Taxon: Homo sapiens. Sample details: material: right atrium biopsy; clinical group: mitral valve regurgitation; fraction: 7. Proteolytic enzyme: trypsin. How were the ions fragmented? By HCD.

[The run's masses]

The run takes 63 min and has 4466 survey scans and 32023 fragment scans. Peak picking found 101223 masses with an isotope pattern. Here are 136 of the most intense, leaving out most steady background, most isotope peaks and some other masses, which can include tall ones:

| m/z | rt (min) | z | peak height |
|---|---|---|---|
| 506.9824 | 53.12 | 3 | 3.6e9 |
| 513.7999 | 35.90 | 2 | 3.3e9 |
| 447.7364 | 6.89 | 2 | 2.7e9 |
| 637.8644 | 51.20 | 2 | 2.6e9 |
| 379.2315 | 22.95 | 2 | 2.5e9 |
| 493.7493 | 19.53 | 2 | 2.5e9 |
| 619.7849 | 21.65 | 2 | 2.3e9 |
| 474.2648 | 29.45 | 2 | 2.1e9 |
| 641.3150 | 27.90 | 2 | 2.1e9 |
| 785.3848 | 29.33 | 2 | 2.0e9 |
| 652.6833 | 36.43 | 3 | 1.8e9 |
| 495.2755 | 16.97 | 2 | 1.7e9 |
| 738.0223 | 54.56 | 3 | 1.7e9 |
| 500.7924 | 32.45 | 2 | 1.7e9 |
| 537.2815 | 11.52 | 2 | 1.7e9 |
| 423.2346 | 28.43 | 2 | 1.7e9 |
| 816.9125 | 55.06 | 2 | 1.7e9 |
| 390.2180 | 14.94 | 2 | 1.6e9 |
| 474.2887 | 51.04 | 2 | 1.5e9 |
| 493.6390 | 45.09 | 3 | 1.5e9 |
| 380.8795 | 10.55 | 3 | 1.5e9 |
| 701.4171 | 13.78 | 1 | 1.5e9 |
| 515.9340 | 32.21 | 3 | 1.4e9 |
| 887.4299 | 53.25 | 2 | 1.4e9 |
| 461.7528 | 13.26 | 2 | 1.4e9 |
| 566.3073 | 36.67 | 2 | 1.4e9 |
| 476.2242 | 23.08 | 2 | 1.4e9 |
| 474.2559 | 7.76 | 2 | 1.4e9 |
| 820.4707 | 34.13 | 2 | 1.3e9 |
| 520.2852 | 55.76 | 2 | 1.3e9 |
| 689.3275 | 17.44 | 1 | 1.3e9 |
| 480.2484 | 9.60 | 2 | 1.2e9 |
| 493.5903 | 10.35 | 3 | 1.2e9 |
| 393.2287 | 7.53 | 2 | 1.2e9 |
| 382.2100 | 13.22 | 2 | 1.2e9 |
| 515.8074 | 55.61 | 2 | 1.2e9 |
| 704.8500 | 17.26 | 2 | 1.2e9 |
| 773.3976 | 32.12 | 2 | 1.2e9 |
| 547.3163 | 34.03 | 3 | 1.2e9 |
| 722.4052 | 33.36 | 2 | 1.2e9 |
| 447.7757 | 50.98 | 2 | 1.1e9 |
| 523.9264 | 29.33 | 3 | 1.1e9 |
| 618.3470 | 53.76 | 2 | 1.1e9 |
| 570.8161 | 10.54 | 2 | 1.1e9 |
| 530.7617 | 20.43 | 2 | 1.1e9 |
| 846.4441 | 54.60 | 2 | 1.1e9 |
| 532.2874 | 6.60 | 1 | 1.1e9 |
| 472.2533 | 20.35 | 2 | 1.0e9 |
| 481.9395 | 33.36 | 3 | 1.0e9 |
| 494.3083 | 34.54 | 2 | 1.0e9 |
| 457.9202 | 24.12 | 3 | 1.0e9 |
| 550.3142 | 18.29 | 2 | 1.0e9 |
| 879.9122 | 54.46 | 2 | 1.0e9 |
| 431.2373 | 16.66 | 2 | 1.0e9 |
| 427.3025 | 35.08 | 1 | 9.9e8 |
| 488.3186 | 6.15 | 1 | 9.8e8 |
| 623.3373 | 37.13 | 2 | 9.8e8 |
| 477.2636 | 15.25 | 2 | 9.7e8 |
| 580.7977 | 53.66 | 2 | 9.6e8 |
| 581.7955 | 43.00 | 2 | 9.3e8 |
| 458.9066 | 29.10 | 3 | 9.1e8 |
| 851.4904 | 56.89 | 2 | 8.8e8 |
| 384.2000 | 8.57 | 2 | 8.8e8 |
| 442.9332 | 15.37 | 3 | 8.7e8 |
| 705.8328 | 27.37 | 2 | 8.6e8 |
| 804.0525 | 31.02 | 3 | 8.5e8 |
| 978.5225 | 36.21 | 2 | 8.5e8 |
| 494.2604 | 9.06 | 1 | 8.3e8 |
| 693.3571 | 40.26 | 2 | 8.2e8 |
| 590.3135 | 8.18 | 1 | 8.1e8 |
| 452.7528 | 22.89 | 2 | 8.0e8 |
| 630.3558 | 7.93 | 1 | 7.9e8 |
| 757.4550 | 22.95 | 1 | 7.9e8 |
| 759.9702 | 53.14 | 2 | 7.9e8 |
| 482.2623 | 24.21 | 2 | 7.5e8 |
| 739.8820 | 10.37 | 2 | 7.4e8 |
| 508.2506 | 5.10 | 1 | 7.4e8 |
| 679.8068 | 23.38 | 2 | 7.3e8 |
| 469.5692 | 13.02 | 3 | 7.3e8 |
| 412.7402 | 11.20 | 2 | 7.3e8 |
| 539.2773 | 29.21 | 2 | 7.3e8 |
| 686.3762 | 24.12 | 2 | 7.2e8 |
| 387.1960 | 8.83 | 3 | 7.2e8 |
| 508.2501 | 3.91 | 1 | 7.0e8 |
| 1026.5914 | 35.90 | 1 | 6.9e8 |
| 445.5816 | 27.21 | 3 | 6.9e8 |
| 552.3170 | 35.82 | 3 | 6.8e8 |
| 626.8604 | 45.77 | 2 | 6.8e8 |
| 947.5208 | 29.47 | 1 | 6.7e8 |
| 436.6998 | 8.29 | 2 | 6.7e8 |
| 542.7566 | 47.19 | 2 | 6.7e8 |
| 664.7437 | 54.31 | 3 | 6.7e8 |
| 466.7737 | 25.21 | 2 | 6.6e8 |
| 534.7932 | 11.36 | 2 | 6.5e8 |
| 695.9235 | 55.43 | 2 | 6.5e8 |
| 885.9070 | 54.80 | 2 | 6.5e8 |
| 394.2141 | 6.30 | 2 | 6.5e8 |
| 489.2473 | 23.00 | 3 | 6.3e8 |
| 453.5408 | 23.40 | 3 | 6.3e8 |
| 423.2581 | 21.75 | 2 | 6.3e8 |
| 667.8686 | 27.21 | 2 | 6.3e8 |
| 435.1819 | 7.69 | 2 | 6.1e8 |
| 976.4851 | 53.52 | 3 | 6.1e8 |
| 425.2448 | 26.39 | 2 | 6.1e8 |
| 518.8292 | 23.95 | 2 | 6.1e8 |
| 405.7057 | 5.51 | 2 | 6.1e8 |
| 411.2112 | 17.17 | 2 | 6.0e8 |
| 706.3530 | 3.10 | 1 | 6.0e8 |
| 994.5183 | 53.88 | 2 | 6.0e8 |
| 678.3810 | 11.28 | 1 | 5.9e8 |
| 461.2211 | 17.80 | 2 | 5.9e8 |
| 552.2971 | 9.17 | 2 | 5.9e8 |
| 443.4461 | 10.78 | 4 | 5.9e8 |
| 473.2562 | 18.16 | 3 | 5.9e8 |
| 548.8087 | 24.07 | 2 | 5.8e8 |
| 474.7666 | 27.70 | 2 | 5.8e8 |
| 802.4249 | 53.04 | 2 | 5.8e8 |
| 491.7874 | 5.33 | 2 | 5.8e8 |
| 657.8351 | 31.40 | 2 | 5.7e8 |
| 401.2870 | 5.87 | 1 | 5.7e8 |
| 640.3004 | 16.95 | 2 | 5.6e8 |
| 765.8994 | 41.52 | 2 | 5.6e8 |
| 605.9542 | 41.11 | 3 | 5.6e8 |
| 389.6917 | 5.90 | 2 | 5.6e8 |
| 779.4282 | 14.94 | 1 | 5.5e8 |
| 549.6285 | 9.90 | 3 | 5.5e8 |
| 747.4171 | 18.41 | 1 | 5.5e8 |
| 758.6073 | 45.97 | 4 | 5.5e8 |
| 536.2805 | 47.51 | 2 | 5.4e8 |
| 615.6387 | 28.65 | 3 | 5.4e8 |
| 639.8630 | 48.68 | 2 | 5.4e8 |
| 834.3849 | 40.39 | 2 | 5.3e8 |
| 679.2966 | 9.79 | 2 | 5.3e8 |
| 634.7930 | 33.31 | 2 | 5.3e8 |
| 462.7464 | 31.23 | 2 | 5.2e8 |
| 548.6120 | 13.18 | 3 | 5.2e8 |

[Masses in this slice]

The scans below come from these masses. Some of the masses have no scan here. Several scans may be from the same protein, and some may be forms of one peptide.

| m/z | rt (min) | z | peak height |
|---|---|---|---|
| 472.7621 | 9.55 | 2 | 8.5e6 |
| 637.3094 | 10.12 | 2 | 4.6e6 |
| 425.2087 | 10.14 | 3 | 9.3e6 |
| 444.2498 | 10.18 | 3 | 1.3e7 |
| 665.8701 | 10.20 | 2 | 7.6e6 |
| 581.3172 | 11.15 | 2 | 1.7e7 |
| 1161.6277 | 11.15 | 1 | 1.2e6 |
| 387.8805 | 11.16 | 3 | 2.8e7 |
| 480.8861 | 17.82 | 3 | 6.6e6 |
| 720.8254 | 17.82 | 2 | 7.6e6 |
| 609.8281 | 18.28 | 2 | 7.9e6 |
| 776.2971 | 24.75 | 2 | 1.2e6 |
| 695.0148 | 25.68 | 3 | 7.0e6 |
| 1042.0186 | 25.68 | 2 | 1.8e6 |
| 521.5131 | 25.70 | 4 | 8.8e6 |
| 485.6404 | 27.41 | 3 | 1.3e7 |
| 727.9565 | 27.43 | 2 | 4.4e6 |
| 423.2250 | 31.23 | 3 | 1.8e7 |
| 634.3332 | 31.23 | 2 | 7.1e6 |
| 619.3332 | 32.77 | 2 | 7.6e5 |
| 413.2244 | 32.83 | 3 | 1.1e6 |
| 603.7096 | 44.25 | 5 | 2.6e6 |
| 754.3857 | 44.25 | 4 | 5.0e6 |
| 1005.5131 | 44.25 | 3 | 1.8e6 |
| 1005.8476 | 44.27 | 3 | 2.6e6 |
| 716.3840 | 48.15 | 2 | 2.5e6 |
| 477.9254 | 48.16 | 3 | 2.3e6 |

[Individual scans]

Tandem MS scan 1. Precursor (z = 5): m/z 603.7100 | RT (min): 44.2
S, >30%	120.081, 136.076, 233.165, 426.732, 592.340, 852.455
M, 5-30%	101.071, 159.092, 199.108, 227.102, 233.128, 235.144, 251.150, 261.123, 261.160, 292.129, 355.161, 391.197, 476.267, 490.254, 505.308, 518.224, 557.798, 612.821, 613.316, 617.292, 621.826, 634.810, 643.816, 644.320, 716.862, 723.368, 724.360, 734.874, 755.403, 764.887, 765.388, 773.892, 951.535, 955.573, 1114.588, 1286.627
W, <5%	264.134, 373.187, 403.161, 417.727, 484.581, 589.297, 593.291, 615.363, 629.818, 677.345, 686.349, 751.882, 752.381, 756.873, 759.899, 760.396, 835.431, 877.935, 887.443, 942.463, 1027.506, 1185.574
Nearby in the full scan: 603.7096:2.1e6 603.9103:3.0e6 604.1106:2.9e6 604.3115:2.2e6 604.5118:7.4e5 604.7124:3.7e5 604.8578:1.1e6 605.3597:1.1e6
Assignments:
852.455: y7
426.732: y7^2
233.165: a2
136.076: imm(Y)
592.340: y5
120.081: imm(F)
755.403: y6
765.388: b13-18^2+i
764.887: b13-18^2
227.102: int. PE
159.092: imm(W)
490.254: y12^3
261.160: b2
773.892: b13^2
355.161: int. PEQ
233.128: int. PY-28
734.874: y12^2
518.224: int. PEQY
613.316: y10-17^2
617.292: int. PEQYV
612.821: y10-18^2
476.267: y8^2
621.826: y10^2
292.129: int. QY
391.197: int. QYV
199.108: int. TP
101.071: imm(Q)
505.308: y4
644.320: b5-18
723.368: b12^2
557.798: y9^2
1114.588: y9
261.123: int. PY
264.134: int. QY-28
417.727: y7-18^2
677.345: y11-18^2
835.431: y7-17
942.463: b16-17^2
686.349: y11^2
877.935: b15-18^2
Possible identities: {"FIWTNHKFNVTGTPEQYVPYSTTRK": "fairly confident, 90%"}
Source protein: NADH dehydrogenase [ubiquinone] 1 alpha subcomplex subunit 12 (NDUFA12, Q9UI09)

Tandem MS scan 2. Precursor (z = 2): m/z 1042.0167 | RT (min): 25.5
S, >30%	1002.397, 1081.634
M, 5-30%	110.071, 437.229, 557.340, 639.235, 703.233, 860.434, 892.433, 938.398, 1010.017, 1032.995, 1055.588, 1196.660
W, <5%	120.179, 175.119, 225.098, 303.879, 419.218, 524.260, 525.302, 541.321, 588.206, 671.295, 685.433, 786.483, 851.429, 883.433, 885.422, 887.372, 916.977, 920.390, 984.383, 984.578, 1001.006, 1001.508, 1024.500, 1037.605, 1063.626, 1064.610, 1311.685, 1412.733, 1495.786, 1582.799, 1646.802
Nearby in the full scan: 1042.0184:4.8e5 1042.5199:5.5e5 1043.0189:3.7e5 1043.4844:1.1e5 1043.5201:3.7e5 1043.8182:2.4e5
Assignments:
1081.634: y10
1002.397: b8
1010.017: parent-64^2
437.229: b3
557.340: y5
938.398: b8-64
892.433: y16^2
110.071: imm(H)
860.434: y16-64^2
1196.660: y11
1412.733: y13
887.372: b7
1646.802: y15
541.321: y10^2
524.260: b4
984.383: b8-18
984.578: y9
1582.799: y15-64
175.119: y1
525.302: int. PPTTK
685.433: y6
1311.685: y12
786.483: y7
883.433: y16-18^2
1064.610: y10-17
225.098: int. HS
419.218: b3-18
1063.626: y10-18
671.295: b5
Possible identities: {"WLHSM(+15.99)TDDPPTTKPLTAR": "confident, 99%"}
Source protein: NADH dehydrogenase [ubiquinone] 1 alpha subcomplex subunit 12 (NDUFA12, Q9UI09)

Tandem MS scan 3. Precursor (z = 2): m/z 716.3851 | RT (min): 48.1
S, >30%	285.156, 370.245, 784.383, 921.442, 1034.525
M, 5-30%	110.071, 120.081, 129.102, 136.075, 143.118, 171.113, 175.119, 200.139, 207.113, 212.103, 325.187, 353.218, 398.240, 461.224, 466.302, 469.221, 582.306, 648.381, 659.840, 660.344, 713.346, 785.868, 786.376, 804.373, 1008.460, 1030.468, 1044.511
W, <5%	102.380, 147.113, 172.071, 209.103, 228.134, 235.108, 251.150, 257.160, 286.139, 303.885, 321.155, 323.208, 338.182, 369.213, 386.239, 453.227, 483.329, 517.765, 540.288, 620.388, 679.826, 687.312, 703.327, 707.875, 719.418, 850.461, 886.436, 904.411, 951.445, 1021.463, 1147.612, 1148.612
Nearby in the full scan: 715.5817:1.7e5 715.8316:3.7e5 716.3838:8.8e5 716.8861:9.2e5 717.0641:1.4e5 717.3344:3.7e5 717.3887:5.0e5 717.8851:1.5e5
Assignments:
921.442: y7
285.156: b3
784.383: y6
1034.525: y8
370.245: a4
398.240: b4
461.224: y7^2
713.346: y5
175.119: y1
110.071: imm(H)
171.113: b2
200.139: int. NI-28
648.381: b6
582.306: y4
469.221: y3
143.118: a2
660.344: y11^2+i
659.840: y11^2
136.075: imm(Y)
209.103: int. HA
517.765: y8^2
904.411: y7-17
1148.612: y9+i
1147.612: y9
257.160: a3
228.134: int. NI
338.182: y2
321.155: y2-17
453.227: int. IHAM
719.418: b7
172.071: int. GN
620.388: a6
707.875: parent-17^2
251.150: int. IH
850.461: b8
Possible identities: {"LGNIIHAMIMYR": "confident, 99%"}
Source protein: Carnitine O-palmitoyltransferase 1, muscle isoform (CPT1B, Q92523)

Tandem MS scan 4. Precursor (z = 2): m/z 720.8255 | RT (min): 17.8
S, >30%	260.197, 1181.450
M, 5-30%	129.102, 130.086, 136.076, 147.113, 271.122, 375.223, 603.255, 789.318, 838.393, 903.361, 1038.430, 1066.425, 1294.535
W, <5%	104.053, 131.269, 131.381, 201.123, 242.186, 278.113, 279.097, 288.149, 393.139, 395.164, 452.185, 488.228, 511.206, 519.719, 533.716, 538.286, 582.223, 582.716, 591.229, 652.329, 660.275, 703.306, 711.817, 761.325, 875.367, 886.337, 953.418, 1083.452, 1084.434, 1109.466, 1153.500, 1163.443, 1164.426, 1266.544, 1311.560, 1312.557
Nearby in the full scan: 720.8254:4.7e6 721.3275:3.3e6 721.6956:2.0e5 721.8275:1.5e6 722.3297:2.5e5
Assignments:
1181.450: b10
260.197: y2
147.113: y1
603.255: b5
129.102: y1-18
903.361: b8
130.086: y1-17
789.318: b7
1294.535: b11
136.076: imm(Y)
838.393: y7
1038.430: a9
1066.425: b9
375.223: y3
271.122: b2-17
488.228: b4
591.229: b10^2
1153.500: y10
242.186: y2-18
711.817: parent-18^2
452.185: b8^2
1164.426: b10-17
288.149: b2
279.097: int. YD
660.275: b6
533.716: b9^2
652.329: y5
582.716: b10-17^2
538.286: y4
278.113: int. NY
953.418: y8
761.325: a7
104.053: imm(M)
393.139: int. NYD
886.337: b8-17
1163.443: b10-18
1266.544: a11
875.367: a8
582.223: b10-18^2
395.164: b7^2
Possible identities: {"MRAEDGENYDIK": "confident, 99%"}
Source protein: Tubulin-specific chaperone A (TBCA, O75347)

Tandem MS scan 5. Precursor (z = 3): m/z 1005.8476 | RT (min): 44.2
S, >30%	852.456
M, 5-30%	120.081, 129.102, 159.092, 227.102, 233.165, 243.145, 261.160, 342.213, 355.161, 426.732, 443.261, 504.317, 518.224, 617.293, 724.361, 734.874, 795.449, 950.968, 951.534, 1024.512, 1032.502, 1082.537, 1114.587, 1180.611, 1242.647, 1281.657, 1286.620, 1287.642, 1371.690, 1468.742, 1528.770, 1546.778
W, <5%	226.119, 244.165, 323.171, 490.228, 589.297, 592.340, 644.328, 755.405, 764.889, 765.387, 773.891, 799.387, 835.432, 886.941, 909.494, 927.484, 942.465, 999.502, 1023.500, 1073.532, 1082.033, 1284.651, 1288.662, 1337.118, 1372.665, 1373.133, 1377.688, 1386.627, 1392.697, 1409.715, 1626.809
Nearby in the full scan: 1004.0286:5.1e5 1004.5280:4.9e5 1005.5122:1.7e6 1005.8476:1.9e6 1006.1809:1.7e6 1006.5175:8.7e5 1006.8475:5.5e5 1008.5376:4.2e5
Assignments:
852.456: y7
1468.742: y12
1114.587: y9
233.165: a2
734.874: y12^2
159.092: imm(W)
355.161: int. PEQ
1546.778: b13
1242.647: y10
1082.537: b18^2+i
518.224: int. PEQY
120.081: imm(F)
129.102: y1-18
261.160: b2
950.968: b16^2
426.732: y7^2
1371.690: y11
227.102: int. PE
617.293: int. PEQYV
1528.770: b13-18
1032.502: b17^2
999.502: parent-18^3
773.891: b13^2
765.387: b13-18^2+i
1023.500: b17-18^2
1082.033: b18^2
927.484: b7
799.387: b6
835.432: y7-17
764.889: b13-18^2
592.340: y5
1626.809: y14
755.405: y6
886.941: b15^2
1377.688: y23^2
644.328: b10^2
1284.651: y22^2
Possible identities: {"FIWTNHKFNVTGTPEQYVPYSTTRK via the M+1 peak": "confident, 99%"}
Source protein: NADH dehydrogenase [ubiquinone] 1 alpha subcomplex subunit 12 (NDUFA12, Q9UI09)

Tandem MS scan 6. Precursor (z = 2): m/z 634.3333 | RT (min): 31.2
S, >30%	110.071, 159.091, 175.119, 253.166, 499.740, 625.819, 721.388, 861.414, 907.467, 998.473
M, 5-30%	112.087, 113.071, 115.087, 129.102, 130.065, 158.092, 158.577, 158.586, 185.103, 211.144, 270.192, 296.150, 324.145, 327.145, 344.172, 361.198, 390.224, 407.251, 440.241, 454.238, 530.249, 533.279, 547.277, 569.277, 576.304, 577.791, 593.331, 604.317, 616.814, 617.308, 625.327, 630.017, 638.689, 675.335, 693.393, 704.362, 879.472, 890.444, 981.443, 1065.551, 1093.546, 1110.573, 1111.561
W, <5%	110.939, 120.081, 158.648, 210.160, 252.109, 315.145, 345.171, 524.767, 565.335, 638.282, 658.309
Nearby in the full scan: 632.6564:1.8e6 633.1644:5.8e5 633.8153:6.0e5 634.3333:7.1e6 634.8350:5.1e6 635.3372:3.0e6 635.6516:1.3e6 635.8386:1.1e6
Assignments:
998.473: y6
175.119: y1
253.166: b2-17
861.414: y5
625.819: parent-17^2
499.740: y6^2
159.091: imm(W)
721.388: b5
907.467: b6
110.071: imm(H)
270.192: b2
675.335: y4
1065.551: a7
879.472: a6
547.277: y3
1093.546: b7
361.198: y2
569.277: y7-17^2
344.172: y2-17
390.224: b3-17
577.791: y7^2
593.331: b4
454.238: b6^2
407.251: b3
158.092: y1-17
625.327: parent-18^2
530.249: y3-17
324.145: int. HW
704.362: b5-17
890.444: b6-17
981.443: y6-17
112.087: imm(R-17)
693.393: a5
576.304: b4-17
296.150: int. HW-28
565.335: a4
658.309: y4-17
315.145: int. WQ
638.282: int. HWQW
Possible identities: {"LRHWQWWR": "confident, 99%"}
Source protein: Myosin-10 (MYH10, P35580) (or a close relative)

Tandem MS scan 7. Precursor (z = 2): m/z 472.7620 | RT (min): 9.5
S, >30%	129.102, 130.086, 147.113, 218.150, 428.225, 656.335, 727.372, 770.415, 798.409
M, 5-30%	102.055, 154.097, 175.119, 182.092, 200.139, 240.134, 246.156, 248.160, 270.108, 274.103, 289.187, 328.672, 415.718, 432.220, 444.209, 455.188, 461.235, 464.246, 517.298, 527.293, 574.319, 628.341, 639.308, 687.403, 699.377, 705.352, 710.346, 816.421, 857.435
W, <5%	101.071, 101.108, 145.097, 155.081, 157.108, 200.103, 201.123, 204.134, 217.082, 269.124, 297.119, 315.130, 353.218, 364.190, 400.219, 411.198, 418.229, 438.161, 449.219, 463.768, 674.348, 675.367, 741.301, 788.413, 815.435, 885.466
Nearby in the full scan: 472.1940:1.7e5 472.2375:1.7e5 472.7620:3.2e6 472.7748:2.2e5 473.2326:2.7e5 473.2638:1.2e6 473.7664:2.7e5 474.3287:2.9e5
Assignments:
656.335: b6
129.102: y1-18
727.372: b7
147.113: y1
798.409: b8
770.415: a8
428.225: b4
130.086: y1-17
218.150: y2
699.377: a7
527.293: b5
289.187: y3
102.055: imm(E)
628.341: a6
517.298: y5
200.139: y2-18
464.246: parent-17^2
328.672: b6^2
639.308: b6-17
710.346: b7-17
411.198: b4-17
788.413: y8
201.123: y2-17
364.190: b7^2
400.219: y4-18
418.229: y4
101.108: imm(K)
Possible identities: {"RGVDVEAAK": "confident, 99%"}
Source protein: Protein phosphatase 1 regulatory subunit 12C (PPP1R12C, Q9BZL4)

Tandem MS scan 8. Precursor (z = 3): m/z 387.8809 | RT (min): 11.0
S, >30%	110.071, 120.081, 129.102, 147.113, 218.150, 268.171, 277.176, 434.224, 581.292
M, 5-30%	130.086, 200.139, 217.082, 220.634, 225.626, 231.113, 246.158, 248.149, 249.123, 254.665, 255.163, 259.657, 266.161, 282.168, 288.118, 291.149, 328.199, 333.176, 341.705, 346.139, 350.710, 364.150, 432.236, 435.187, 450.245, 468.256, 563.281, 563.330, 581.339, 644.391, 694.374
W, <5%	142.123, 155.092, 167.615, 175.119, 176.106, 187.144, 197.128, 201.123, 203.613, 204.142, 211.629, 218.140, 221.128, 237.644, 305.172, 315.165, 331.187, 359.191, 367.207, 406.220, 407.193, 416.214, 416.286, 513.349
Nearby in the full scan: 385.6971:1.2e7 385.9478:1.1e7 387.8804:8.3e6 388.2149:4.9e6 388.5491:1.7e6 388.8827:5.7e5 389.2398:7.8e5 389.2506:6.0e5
Assignments:
120.081: imm(F)
218.150: y2
581.292: y5
129.102: y1-18
110.071: imm(H)
434.224: y4
147.113: y1
266.161: b2
333.176: y3
130.086: y1-17
364.150: int. FTD
450.245: b4-18
200.139: y2-18
346.139: int. FTD-18
563.281: y5-18
217.082: int. TD
468.256: b4
282.168: b5-18^2
581.339: b5
248.149: b2-18
231.113: int. FT-18
225.626: b4-18^2
249.123: int. FT
563.330: b5-18
288.118: int. TDA
694.374: y6
435.187: int. FTDA
291.149: y5^2
416.214: y4-18
221.128: int. FT-28
201.123: y2-17
367.207: b3
315.165: y3-18
Possible identities: {"HKTTIFTDAK": "confident, 99%"}
Source protein: Elongin-B (ELOB, Q15370)

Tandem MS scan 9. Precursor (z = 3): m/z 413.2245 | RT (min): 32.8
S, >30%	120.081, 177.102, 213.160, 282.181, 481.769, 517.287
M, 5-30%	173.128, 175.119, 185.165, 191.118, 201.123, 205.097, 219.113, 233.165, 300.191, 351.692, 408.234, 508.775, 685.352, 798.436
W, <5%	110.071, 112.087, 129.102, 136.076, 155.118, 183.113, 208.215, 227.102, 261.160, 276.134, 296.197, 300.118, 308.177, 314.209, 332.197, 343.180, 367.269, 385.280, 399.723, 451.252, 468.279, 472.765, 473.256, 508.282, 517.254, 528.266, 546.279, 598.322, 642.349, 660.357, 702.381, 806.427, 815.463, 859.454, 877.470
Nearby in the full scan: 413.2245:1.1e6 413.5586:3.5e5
Assignments:
120.081: imm(F)
517.287: y8^2
177.102: a2
481.769: y7^2
685.352: y5-17
205.097: b2
191.118: int. FA-28
408.234: y6^2
175.119: y1
219.113: int. FA
173.128: int. IS-28
201.123: int. IS
508.775: y8-17^2
351.692: y5^2
233.165: int. FI-28
798.436: y6-17
702.381: y5
508.282: y8-18^2
451.252: y3-17
473.256: y7-17^2
598.322: y4-17
112.087: imm(R-17)
110.071: imm(H)
276.134: b3
343.180: y5-17^2
468.279: y3
399.723: y6-17^2
815.463: y6
183.113: int. IS-18
261.160: int. FI
528.266: int. SFHR
308.177: y4^2
472.765: y7-18^2
332.197: int. AFI
Possible identities: {"GFAFISFHRR": "confident, 99%"}
Source protein: Eukaryotic translation initiation factor 3 subunit G (EIF3G, O75821)

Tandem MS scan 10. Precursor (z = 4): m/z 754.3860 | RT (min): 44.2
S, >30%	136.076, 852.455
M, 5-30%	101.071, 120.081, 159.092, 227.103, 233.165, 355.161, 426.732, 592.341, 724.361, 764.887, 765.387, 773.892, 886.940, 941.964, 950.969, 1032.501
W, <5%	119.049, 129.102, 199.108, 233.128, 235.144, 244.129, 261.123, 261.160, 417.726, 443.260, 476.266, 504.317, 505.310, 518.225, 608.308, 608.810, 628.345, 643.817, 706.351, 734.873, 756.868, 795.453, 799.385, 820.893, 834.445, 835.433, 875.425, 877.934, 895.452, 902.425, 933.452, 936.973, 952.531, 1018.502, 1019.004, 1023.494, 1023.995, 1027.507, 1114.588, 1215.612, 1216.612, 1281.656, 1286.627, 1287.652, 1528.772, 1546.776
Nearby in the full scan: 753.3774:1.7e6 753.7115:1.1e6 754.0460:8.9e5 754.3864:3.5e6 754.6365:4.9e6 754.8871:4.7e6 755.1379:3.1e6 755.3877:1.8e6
Same neutral mass as scan 1, in a different charge state and at about the same time. The peaks in common include scan 1's b13^2, y4, y5, y7, y7^2, y8^2, y9 and y12^2.
Assignments:
852.455: y7
136.076: imm(Y)
426.732: y7^2
950.969: b16^2
773.892: b13^2
355.161: int. PEQ
233.165: a2
886.940: b15^2
592.341: y5
765.387: b13-17^2
120.081: imm(F)
941.964: b16-18^2
227.103: int. PE
764.887: b13-18^2
101.071: imm(Q)
159.092: imm(W)
1032.501: b17^2
233.128: int. PY-28
1546.776: b13
261.160: b2
1023.995: b17-17^2
835.433: y7-17
1114.588: y9
877.934: b15-18^2
1287.652: b10
129.102: y1-18
1023.494: b17-18^2
706.351: int. PYSTTR
734.873: y12^2
834.445: y7-18
518.225: int. PEQY
261.123: int. PY
505.310: y4
476.266: y8^2
199.108: int. TP
799.385: b6
417.726: y7-18^2
1528.772: b13-18
Possible identities: {"FIWTNHKFNVTGTPEQYVPYSTTRK": "fairly confident, 90%"}
Source protein: NADH dehydrogenase [ubiquinone] 1 alpha subcomplex subunit 12 (NDUFA12, Q9UI09)

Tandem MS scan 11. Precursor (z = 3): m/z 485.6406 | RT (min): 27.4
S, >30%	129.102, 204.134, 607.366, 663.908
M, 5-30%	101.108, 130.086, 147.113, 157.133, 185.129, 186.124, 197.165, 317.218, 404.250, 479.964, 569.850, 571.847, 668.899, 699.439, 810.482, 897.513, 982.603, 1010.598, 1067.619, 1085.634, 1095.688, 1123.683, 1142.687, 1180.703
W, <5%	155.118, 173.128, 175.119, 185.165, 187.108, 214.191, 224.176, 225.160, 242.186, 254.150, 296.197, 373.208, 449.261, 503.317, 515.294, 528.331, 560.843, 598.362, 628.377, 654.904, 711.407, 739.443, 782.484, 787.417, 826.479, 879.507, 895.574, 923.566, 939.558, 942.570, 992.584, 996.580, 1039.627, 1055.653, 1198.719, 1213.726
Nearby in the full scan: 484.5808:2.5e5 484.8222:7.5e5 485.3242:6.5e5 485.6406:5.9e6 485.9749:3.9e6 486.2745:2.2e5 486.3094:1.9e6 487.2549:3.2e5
Assignments:
129.102: y1-18
607.366: y12^2
663.908: y13^2
204.134: y2
147.113: y1
571.847: y11^2
130.086: y1-17
479.964: parent-17^3
186.124: y2-18
404.250: y4
317.218: y3
699.439: y7
1142.687: y11
157.133: int. IA-28
101.108: a1
569.850: b11^2
185.129: int. IA
225.160: b2-17
598.362: y12-18^2
942.570: y9
739.443: b7-17
242.186: b2
654.904: b13^2
187.108: y2-17
1213.726: y12
503.317: y5
214.191: a2
224.176: b2-18
528.331: y10^2
560.843: b11-18^2
1055.653: y10
296.197: b3-17
Possible identities: {"KIASLSRPVVSLGK": "confident, 99%"}
Source protein: Enoyl-CoA hydratase domain-containing protein 3, mitochondrial (ECHDC3, Q96DC8)

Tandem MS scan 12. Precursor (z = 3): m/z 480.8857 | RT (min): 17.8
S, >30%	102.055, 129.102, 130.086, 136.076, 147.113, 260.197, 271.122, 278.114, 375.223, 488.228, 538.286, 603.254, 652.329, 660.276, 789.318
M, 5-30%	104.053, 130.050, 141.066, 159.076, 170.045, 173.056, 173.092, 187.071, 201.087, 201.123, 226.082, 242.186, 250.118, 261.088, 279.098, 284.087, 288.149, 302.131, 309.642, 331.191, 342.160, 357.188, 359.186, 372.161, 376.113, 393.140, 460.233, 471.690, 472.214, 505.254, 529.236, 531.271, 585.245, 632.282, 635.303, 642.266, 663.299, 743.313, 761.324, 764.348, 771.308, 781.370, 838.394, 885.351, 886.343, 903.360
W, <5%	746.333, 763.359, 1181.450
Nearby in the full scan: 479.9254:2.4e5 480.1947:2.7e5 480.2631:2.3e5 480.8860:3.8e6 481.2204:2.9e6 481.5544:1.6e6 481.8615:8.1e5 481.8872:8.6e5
Same neutral mass as scan 4, at another charge and at about the same time. Recurring here: that scan's b8, b10, y1, y2, y3, y4, y5 and y7.
Assignments:
660.276: b6
260.197: y2
603.254: b5
147.113: y1
652.329: y5
102.055: imm(E)
488.228: b4
538.286: y4
129.102: y1-18
136.076: imm(Y)
789.318: b7
130.086: y1-17
271.122: b2-17
375.223: y3
278.114: int. NY
104.053: imm(M)
393.140: int. NYD
635.303: y5-17
288.149: b2
460.233: a4
761.324: a7
642.266: b6-18
187.071: int. GE
903.360: b8
771.308: b7-18
359.186: b3
250.118: int. NY-28
279.098: int. YD
585.245: b5-18
242.186: y2-18
632.282: a6
173.092: int. AE-28
781.370: y6
472.214: int. RAED
764.348: y6-17
159.076: int. GE-28
331.191: a3
302.131: b5^2
885.351: b8-18
838.394: y7
201.087: int. AE
173.056: int. DG
342.160: b3-17
357.188: int. RAE
1181.450: b10
763.359: y6-18
Possible identities: {"MRAEDGENYDIK": "confident, 99%"}
Source protein: Tubulin-specific chaperone A (TBCA, O75347)

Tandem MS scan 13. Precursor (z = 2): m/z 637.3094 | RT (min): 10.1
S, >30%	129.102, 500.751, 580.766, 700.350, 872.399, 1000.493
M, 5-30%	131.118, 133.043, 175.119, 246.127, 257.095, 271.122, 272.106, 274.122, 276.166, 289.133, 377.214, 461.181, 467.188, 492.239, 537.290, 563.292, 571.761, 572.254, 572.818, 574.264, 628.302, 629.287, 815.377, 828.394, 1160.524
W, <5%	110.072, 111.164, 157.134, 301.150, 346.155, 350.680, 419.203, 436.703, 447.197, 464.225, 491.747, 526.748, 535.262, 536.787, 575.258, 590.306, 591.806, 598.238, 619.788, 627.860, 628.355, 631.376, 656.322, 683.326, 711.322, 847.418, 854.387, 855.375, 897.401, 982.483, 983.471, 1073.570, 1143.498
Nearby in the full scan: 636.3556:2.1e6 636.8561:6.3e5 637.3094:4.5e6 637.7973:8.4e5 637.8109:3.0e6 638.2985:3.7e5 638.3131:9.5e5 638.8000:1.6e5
Assignments:
580.766: y9^2
872.399: y7
1000.493: y8
700.350: y5
500.751: y8^2
274.122: b2
563.292: y4
289.133: int. C(+57.02)K
572.254: y9-17^2
175.119: y1
815.377: y6
377.214: y3
571.761: y9-18^2
246.127: a2
1160.524: y9
628.302: parent-18^2
276.166: y2
133.043: imm(C(cam))
461.181: int. C(+57.02)KGD
492.239: y8-17^2
574.264: b5
711.322: b6
301.150: int. KGD
683.326: y5-17
436.703: y7^2
983.471: y8-17
897.401: b7
854.387: y7-18
491.747: y8-18^2
110.072: imm(H)
855.375: y7-17
350.680: y5^2
982.483: y8-18
1143.498: y9-17
346.155: int. C(+57.02)KG
Possible identities: {"IC(+57.02)KGDHWTTR": "confident, 99%"}
Source protein: Eukaryotic translation initiation factor 3 subunit G (EIF3G, O75821)

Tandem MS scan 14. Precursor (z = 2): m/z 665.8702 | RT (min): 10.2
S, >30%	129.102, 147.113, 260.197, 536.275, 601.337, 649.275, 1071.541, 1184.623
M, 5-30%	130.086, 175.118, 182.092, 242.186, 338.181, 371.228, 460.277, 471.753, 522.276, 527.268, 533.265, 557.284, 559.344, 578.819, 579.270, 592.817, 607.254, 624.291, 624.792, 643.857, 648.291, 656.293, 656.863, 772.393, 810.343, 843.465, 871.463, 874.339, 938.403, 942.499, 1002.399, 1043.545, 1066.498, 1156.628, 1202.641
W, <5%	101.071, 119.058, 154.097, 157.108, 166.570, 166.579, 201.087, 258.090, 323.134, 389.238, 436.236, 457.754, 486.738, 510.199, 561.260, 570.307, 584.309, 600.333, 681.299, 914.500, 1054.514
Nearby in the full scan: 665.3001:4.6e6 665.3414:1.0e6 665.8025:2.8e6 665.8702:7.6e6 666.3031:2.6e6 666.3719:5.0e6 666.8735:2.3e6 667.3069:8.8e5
Assignments:
1071.541: b9
129.102: y1-18
260.197: y2
147.113: y1
536.275: b9^2
1184.623: b10
942.499: b8
130.086: y1-17
871.463: b7
1043.545: a9
1156.628: a10
592.817: b10^2
772.393: b6
656.863: parent-18^2
471.753: b8^2
460.277: y4
371.228: y3-18
527.268: b9-18^2
559.344: y5
242.186: y2-18
843.465: a7
101.071: imm(Q)
201.087: int. AE
389.238: y3
584.309: b10-17^2
914.500: a8
436.236: b7^2
1054.514: b9-17
Possible identities: {"TKREQEVAELK": "confident, 98%"}
Source protein: Myosin-10 (MYH10, P35580)

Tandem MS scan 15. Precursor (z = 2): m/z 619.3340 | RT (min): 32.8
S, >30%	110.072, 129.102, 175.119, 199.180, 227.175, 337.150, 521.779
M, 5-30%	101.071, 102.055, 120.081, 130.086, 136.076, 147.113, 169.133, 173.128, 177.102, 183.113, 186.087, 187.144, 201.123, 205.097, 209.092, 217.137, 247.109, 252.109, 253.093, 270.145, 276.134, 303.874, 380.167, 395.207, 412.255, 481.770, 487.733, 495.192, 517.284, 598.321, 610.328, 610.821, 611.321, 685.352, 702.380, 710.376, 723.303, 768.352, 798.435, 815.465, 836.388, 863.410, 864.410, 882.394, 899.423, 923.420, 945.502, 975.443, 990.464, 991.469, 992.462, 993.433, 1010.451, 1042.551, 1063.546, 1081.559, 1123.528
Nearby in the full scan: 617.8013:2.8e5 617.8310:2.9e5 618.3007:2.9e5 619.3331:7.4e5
The same neutral mass as scan 9, at another charge and at about the same time. The peaks in common include that scan's b2, b3, y1, y5, y6, y7^2 and y8^2.
Assignments:
175.119: y1
110.072: imm(H)
276.134: b3
685.352: y5-17
120.081: imm(F)
205.097: b2
945.502: y7-17
798.435: y6-17
177.102: a2
1063.546: b9
598.321: y4-17
517.284: y8^2
611.321: parent-17^2+i
481.770: y7^2
610.821: parent-17^2
610.328: parent-18^2
815.465: y6
702.380: y5
Possible identities: {"GFAFISFHRR": "confident, 99%"}
Source protein: Eukaryotic translation initiation factor 3 subunit G (EIF3G, O75821)

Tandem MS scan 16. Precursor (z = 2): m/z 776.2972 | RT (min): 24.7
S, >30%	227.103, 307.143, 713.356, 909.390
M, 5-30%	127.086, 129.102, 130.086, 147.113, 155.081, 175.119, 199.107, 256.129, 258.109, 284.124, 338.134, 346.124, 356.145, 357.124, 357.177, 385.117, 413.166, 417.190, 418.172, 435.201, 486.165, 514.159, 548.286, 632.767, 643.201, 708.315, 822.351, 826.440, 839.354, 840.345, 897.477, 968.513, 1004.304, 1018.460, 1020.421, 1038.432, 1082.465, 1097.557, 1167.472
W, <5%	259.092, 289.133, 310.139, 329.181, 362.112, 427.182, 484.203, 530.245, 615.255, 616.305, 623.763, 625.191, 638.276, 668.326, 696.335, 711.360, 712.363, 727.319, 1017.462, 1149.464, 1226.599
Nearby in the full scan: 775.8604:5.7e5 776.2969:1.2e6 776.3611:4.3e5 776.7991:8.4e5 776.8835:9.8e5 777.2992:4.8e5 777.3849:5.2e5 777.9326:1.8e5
Assignments: none made
Possible identities: unidentified

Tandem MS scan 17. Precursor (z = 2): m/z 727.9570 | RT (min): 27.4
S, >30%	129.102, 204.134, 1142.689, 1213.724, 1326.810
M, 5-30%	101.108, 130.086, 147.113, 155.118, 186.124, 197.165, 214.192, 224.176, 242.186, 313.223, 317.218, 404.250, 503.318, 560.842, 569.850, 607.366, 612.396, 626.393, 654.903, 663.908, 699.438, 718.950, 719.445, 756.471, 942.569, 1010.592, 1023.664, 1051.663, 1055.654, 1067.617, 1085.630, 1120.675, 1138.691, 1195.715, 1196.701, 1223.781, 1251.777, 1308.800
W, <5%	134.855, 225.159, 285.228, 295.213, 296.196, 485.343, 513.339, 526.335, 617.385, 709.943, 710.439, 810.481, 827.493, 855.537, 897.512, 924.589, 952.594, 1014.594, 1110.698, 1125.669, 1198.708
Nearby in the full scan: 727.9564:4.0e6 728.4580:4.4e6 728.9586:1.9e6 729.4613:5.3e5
Same neutral mass as scan 11, in a different charge state and at about the same time. Shared peaks include that scan's y5, y7, y9, y10, y11, y12, y12^2 and y13^2.
Assignments:
129.102: y1-18
1213.724: y12
204.134: y2
1326.810: y13
1142.689: y11
719.445: parent-17^2
404.250: y4
607.366: y12^2
1251.777: b12
942.569: y9
1051.663: b10
1223.781: a12
663.908: y13^2
718.950: parent-18^2
1138.691: b11
147.113: y1
1308.800: b13
569.850: b11^2
317.218: y3
186.124: y2-18
1055.654: y10
756.471: b7
699.438: y7
654.903: b13^2
242.186: b2
101.108: a1
1023.664: a10
130.086: y1-17
1196.701: y12-17
313.223: b3
626.393: b12^2
503.318: y5
560.842: b11-18^2
1120.675: b11-18
214.192: a2
224.176: b2-18
1195.715: y12-18
952.594: b9
526.335: b10^2
855.537: y8
617.385: b12-18^2
513.339: b5
285.228: a3
1125.669: y11-17
296.196: b3-17
295.213: b3-18
485.343: a5
1110.698: a11
225.159: b2-17
Possible identities: {"KIASLSRPVVSLGK": "confident, 99%"}
Source protein: Enoyl-CoA hydratase domain-containing protein 3, mitochondrial (ECHDC3, Q96DC8)

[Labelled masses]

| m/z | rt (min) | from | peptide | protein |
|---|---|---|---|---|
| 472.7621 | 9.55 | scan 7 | RGVDVEAAK | PPP1R12C |
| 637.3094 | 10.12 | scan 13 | IC(+57.02)KGDHWTTR | EIF3G |
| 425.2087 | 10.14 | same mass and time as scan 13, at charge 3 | IC(+57.02)KGDHWTTR | EIF3G |
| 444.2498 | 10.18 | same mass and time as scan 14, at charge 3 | TKREQEVAELK | MYH10 |
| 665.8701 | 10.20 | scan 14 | TKREQEVAELK | MYH10 |
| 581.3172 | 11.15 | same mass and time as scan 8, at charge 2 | HKTTIFTDAK | ELOB |
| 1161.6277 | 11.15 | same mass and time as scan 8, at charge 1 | HKTTIFTDAK | ELOB |
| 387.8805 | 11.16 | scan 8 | HKTTIFTDAK | ELOB |
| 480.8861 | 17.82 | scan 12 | MRAEDGENYDIK | TBCA |
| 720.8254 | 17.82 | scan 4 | MRAEDGENYDIK | TBCA |
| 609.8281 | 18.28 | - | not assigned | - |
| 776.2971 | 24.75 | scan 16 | not assigned | - |
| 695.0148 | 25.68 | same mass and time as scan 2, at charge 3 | WLHSM(+15.99)TDDPPTTKPLTAR | NDUFA12 |
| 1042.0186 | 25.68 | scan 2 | WLHSM(+15.99)TDDPPTTKPLTAR | NDUFA12 |
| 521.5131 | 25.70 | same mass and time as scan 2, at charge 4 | WLHSM(+15.99)TDDPPTTKPLTAR | NDUFA12 |
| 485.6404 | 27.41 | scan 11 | KIASLSRPVVSLGK | ECHDC3 |
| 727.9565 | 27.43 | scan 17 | KIASLSRPVVSLGK | ECHDC3 |
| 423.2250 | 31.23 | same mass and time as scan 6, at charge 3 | LRHWQWWR | MYH10 (or a close relative) |
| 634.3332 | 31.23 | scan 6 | LRHWQWWR | MYH10 (or a close relative) |
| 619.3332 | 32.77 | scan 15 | GFAFISFHRR | EIF3G |
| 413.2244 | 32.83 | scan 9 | GFAFISFHRR | EIF3G |
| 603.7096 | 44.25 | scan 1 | FIWTNHKFNVTGTPEQYVPYSTTRK | NDUFA12 |
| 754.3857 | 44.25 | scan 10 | FIWTNHKFNVTGTPEQYVPYSTTRK | NDUFA12 |
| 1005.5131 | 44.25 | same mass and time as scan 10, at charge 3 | FIWTNHKFNVTGTPEQYVPYSTTRK | NDUFA12 |
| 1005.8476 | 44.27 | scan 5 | FIWTNHKFNVTGTPEQYVPYSTTRK via the M+1 peak | NDUFA12 |
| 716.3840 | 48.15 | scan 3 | LGNIIHAMIMYR | CPT1B |
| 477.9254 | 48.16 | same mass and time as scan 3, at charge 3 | LGNIIHAMIMYR | CPT1B |

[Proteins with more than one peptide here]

- Scans 1, 2, 5 and 10: 2 peptides of NADH dehydrogenase [ubiquinone] 1 alpha subcomplex subunit 12 (NDUFA12, Q9UI09). These scans cover residues 89-106 and 108-132 of its 145 residues.
- Scans 6 and 14: 2 peptides of Myosin-10 (MYH10, P35580). These scans cover residues 829-836 and 1170-1180 of its 1976 residues. 1 of the peptides could also come from a close relative.
- Scans 9, 13 and 15: 2 peptides of Eukaryotic translation initiation factor 3 subunit G (EIF3G, O75821). These scans cover residues 159-168 and 281-290 of its 320 residues.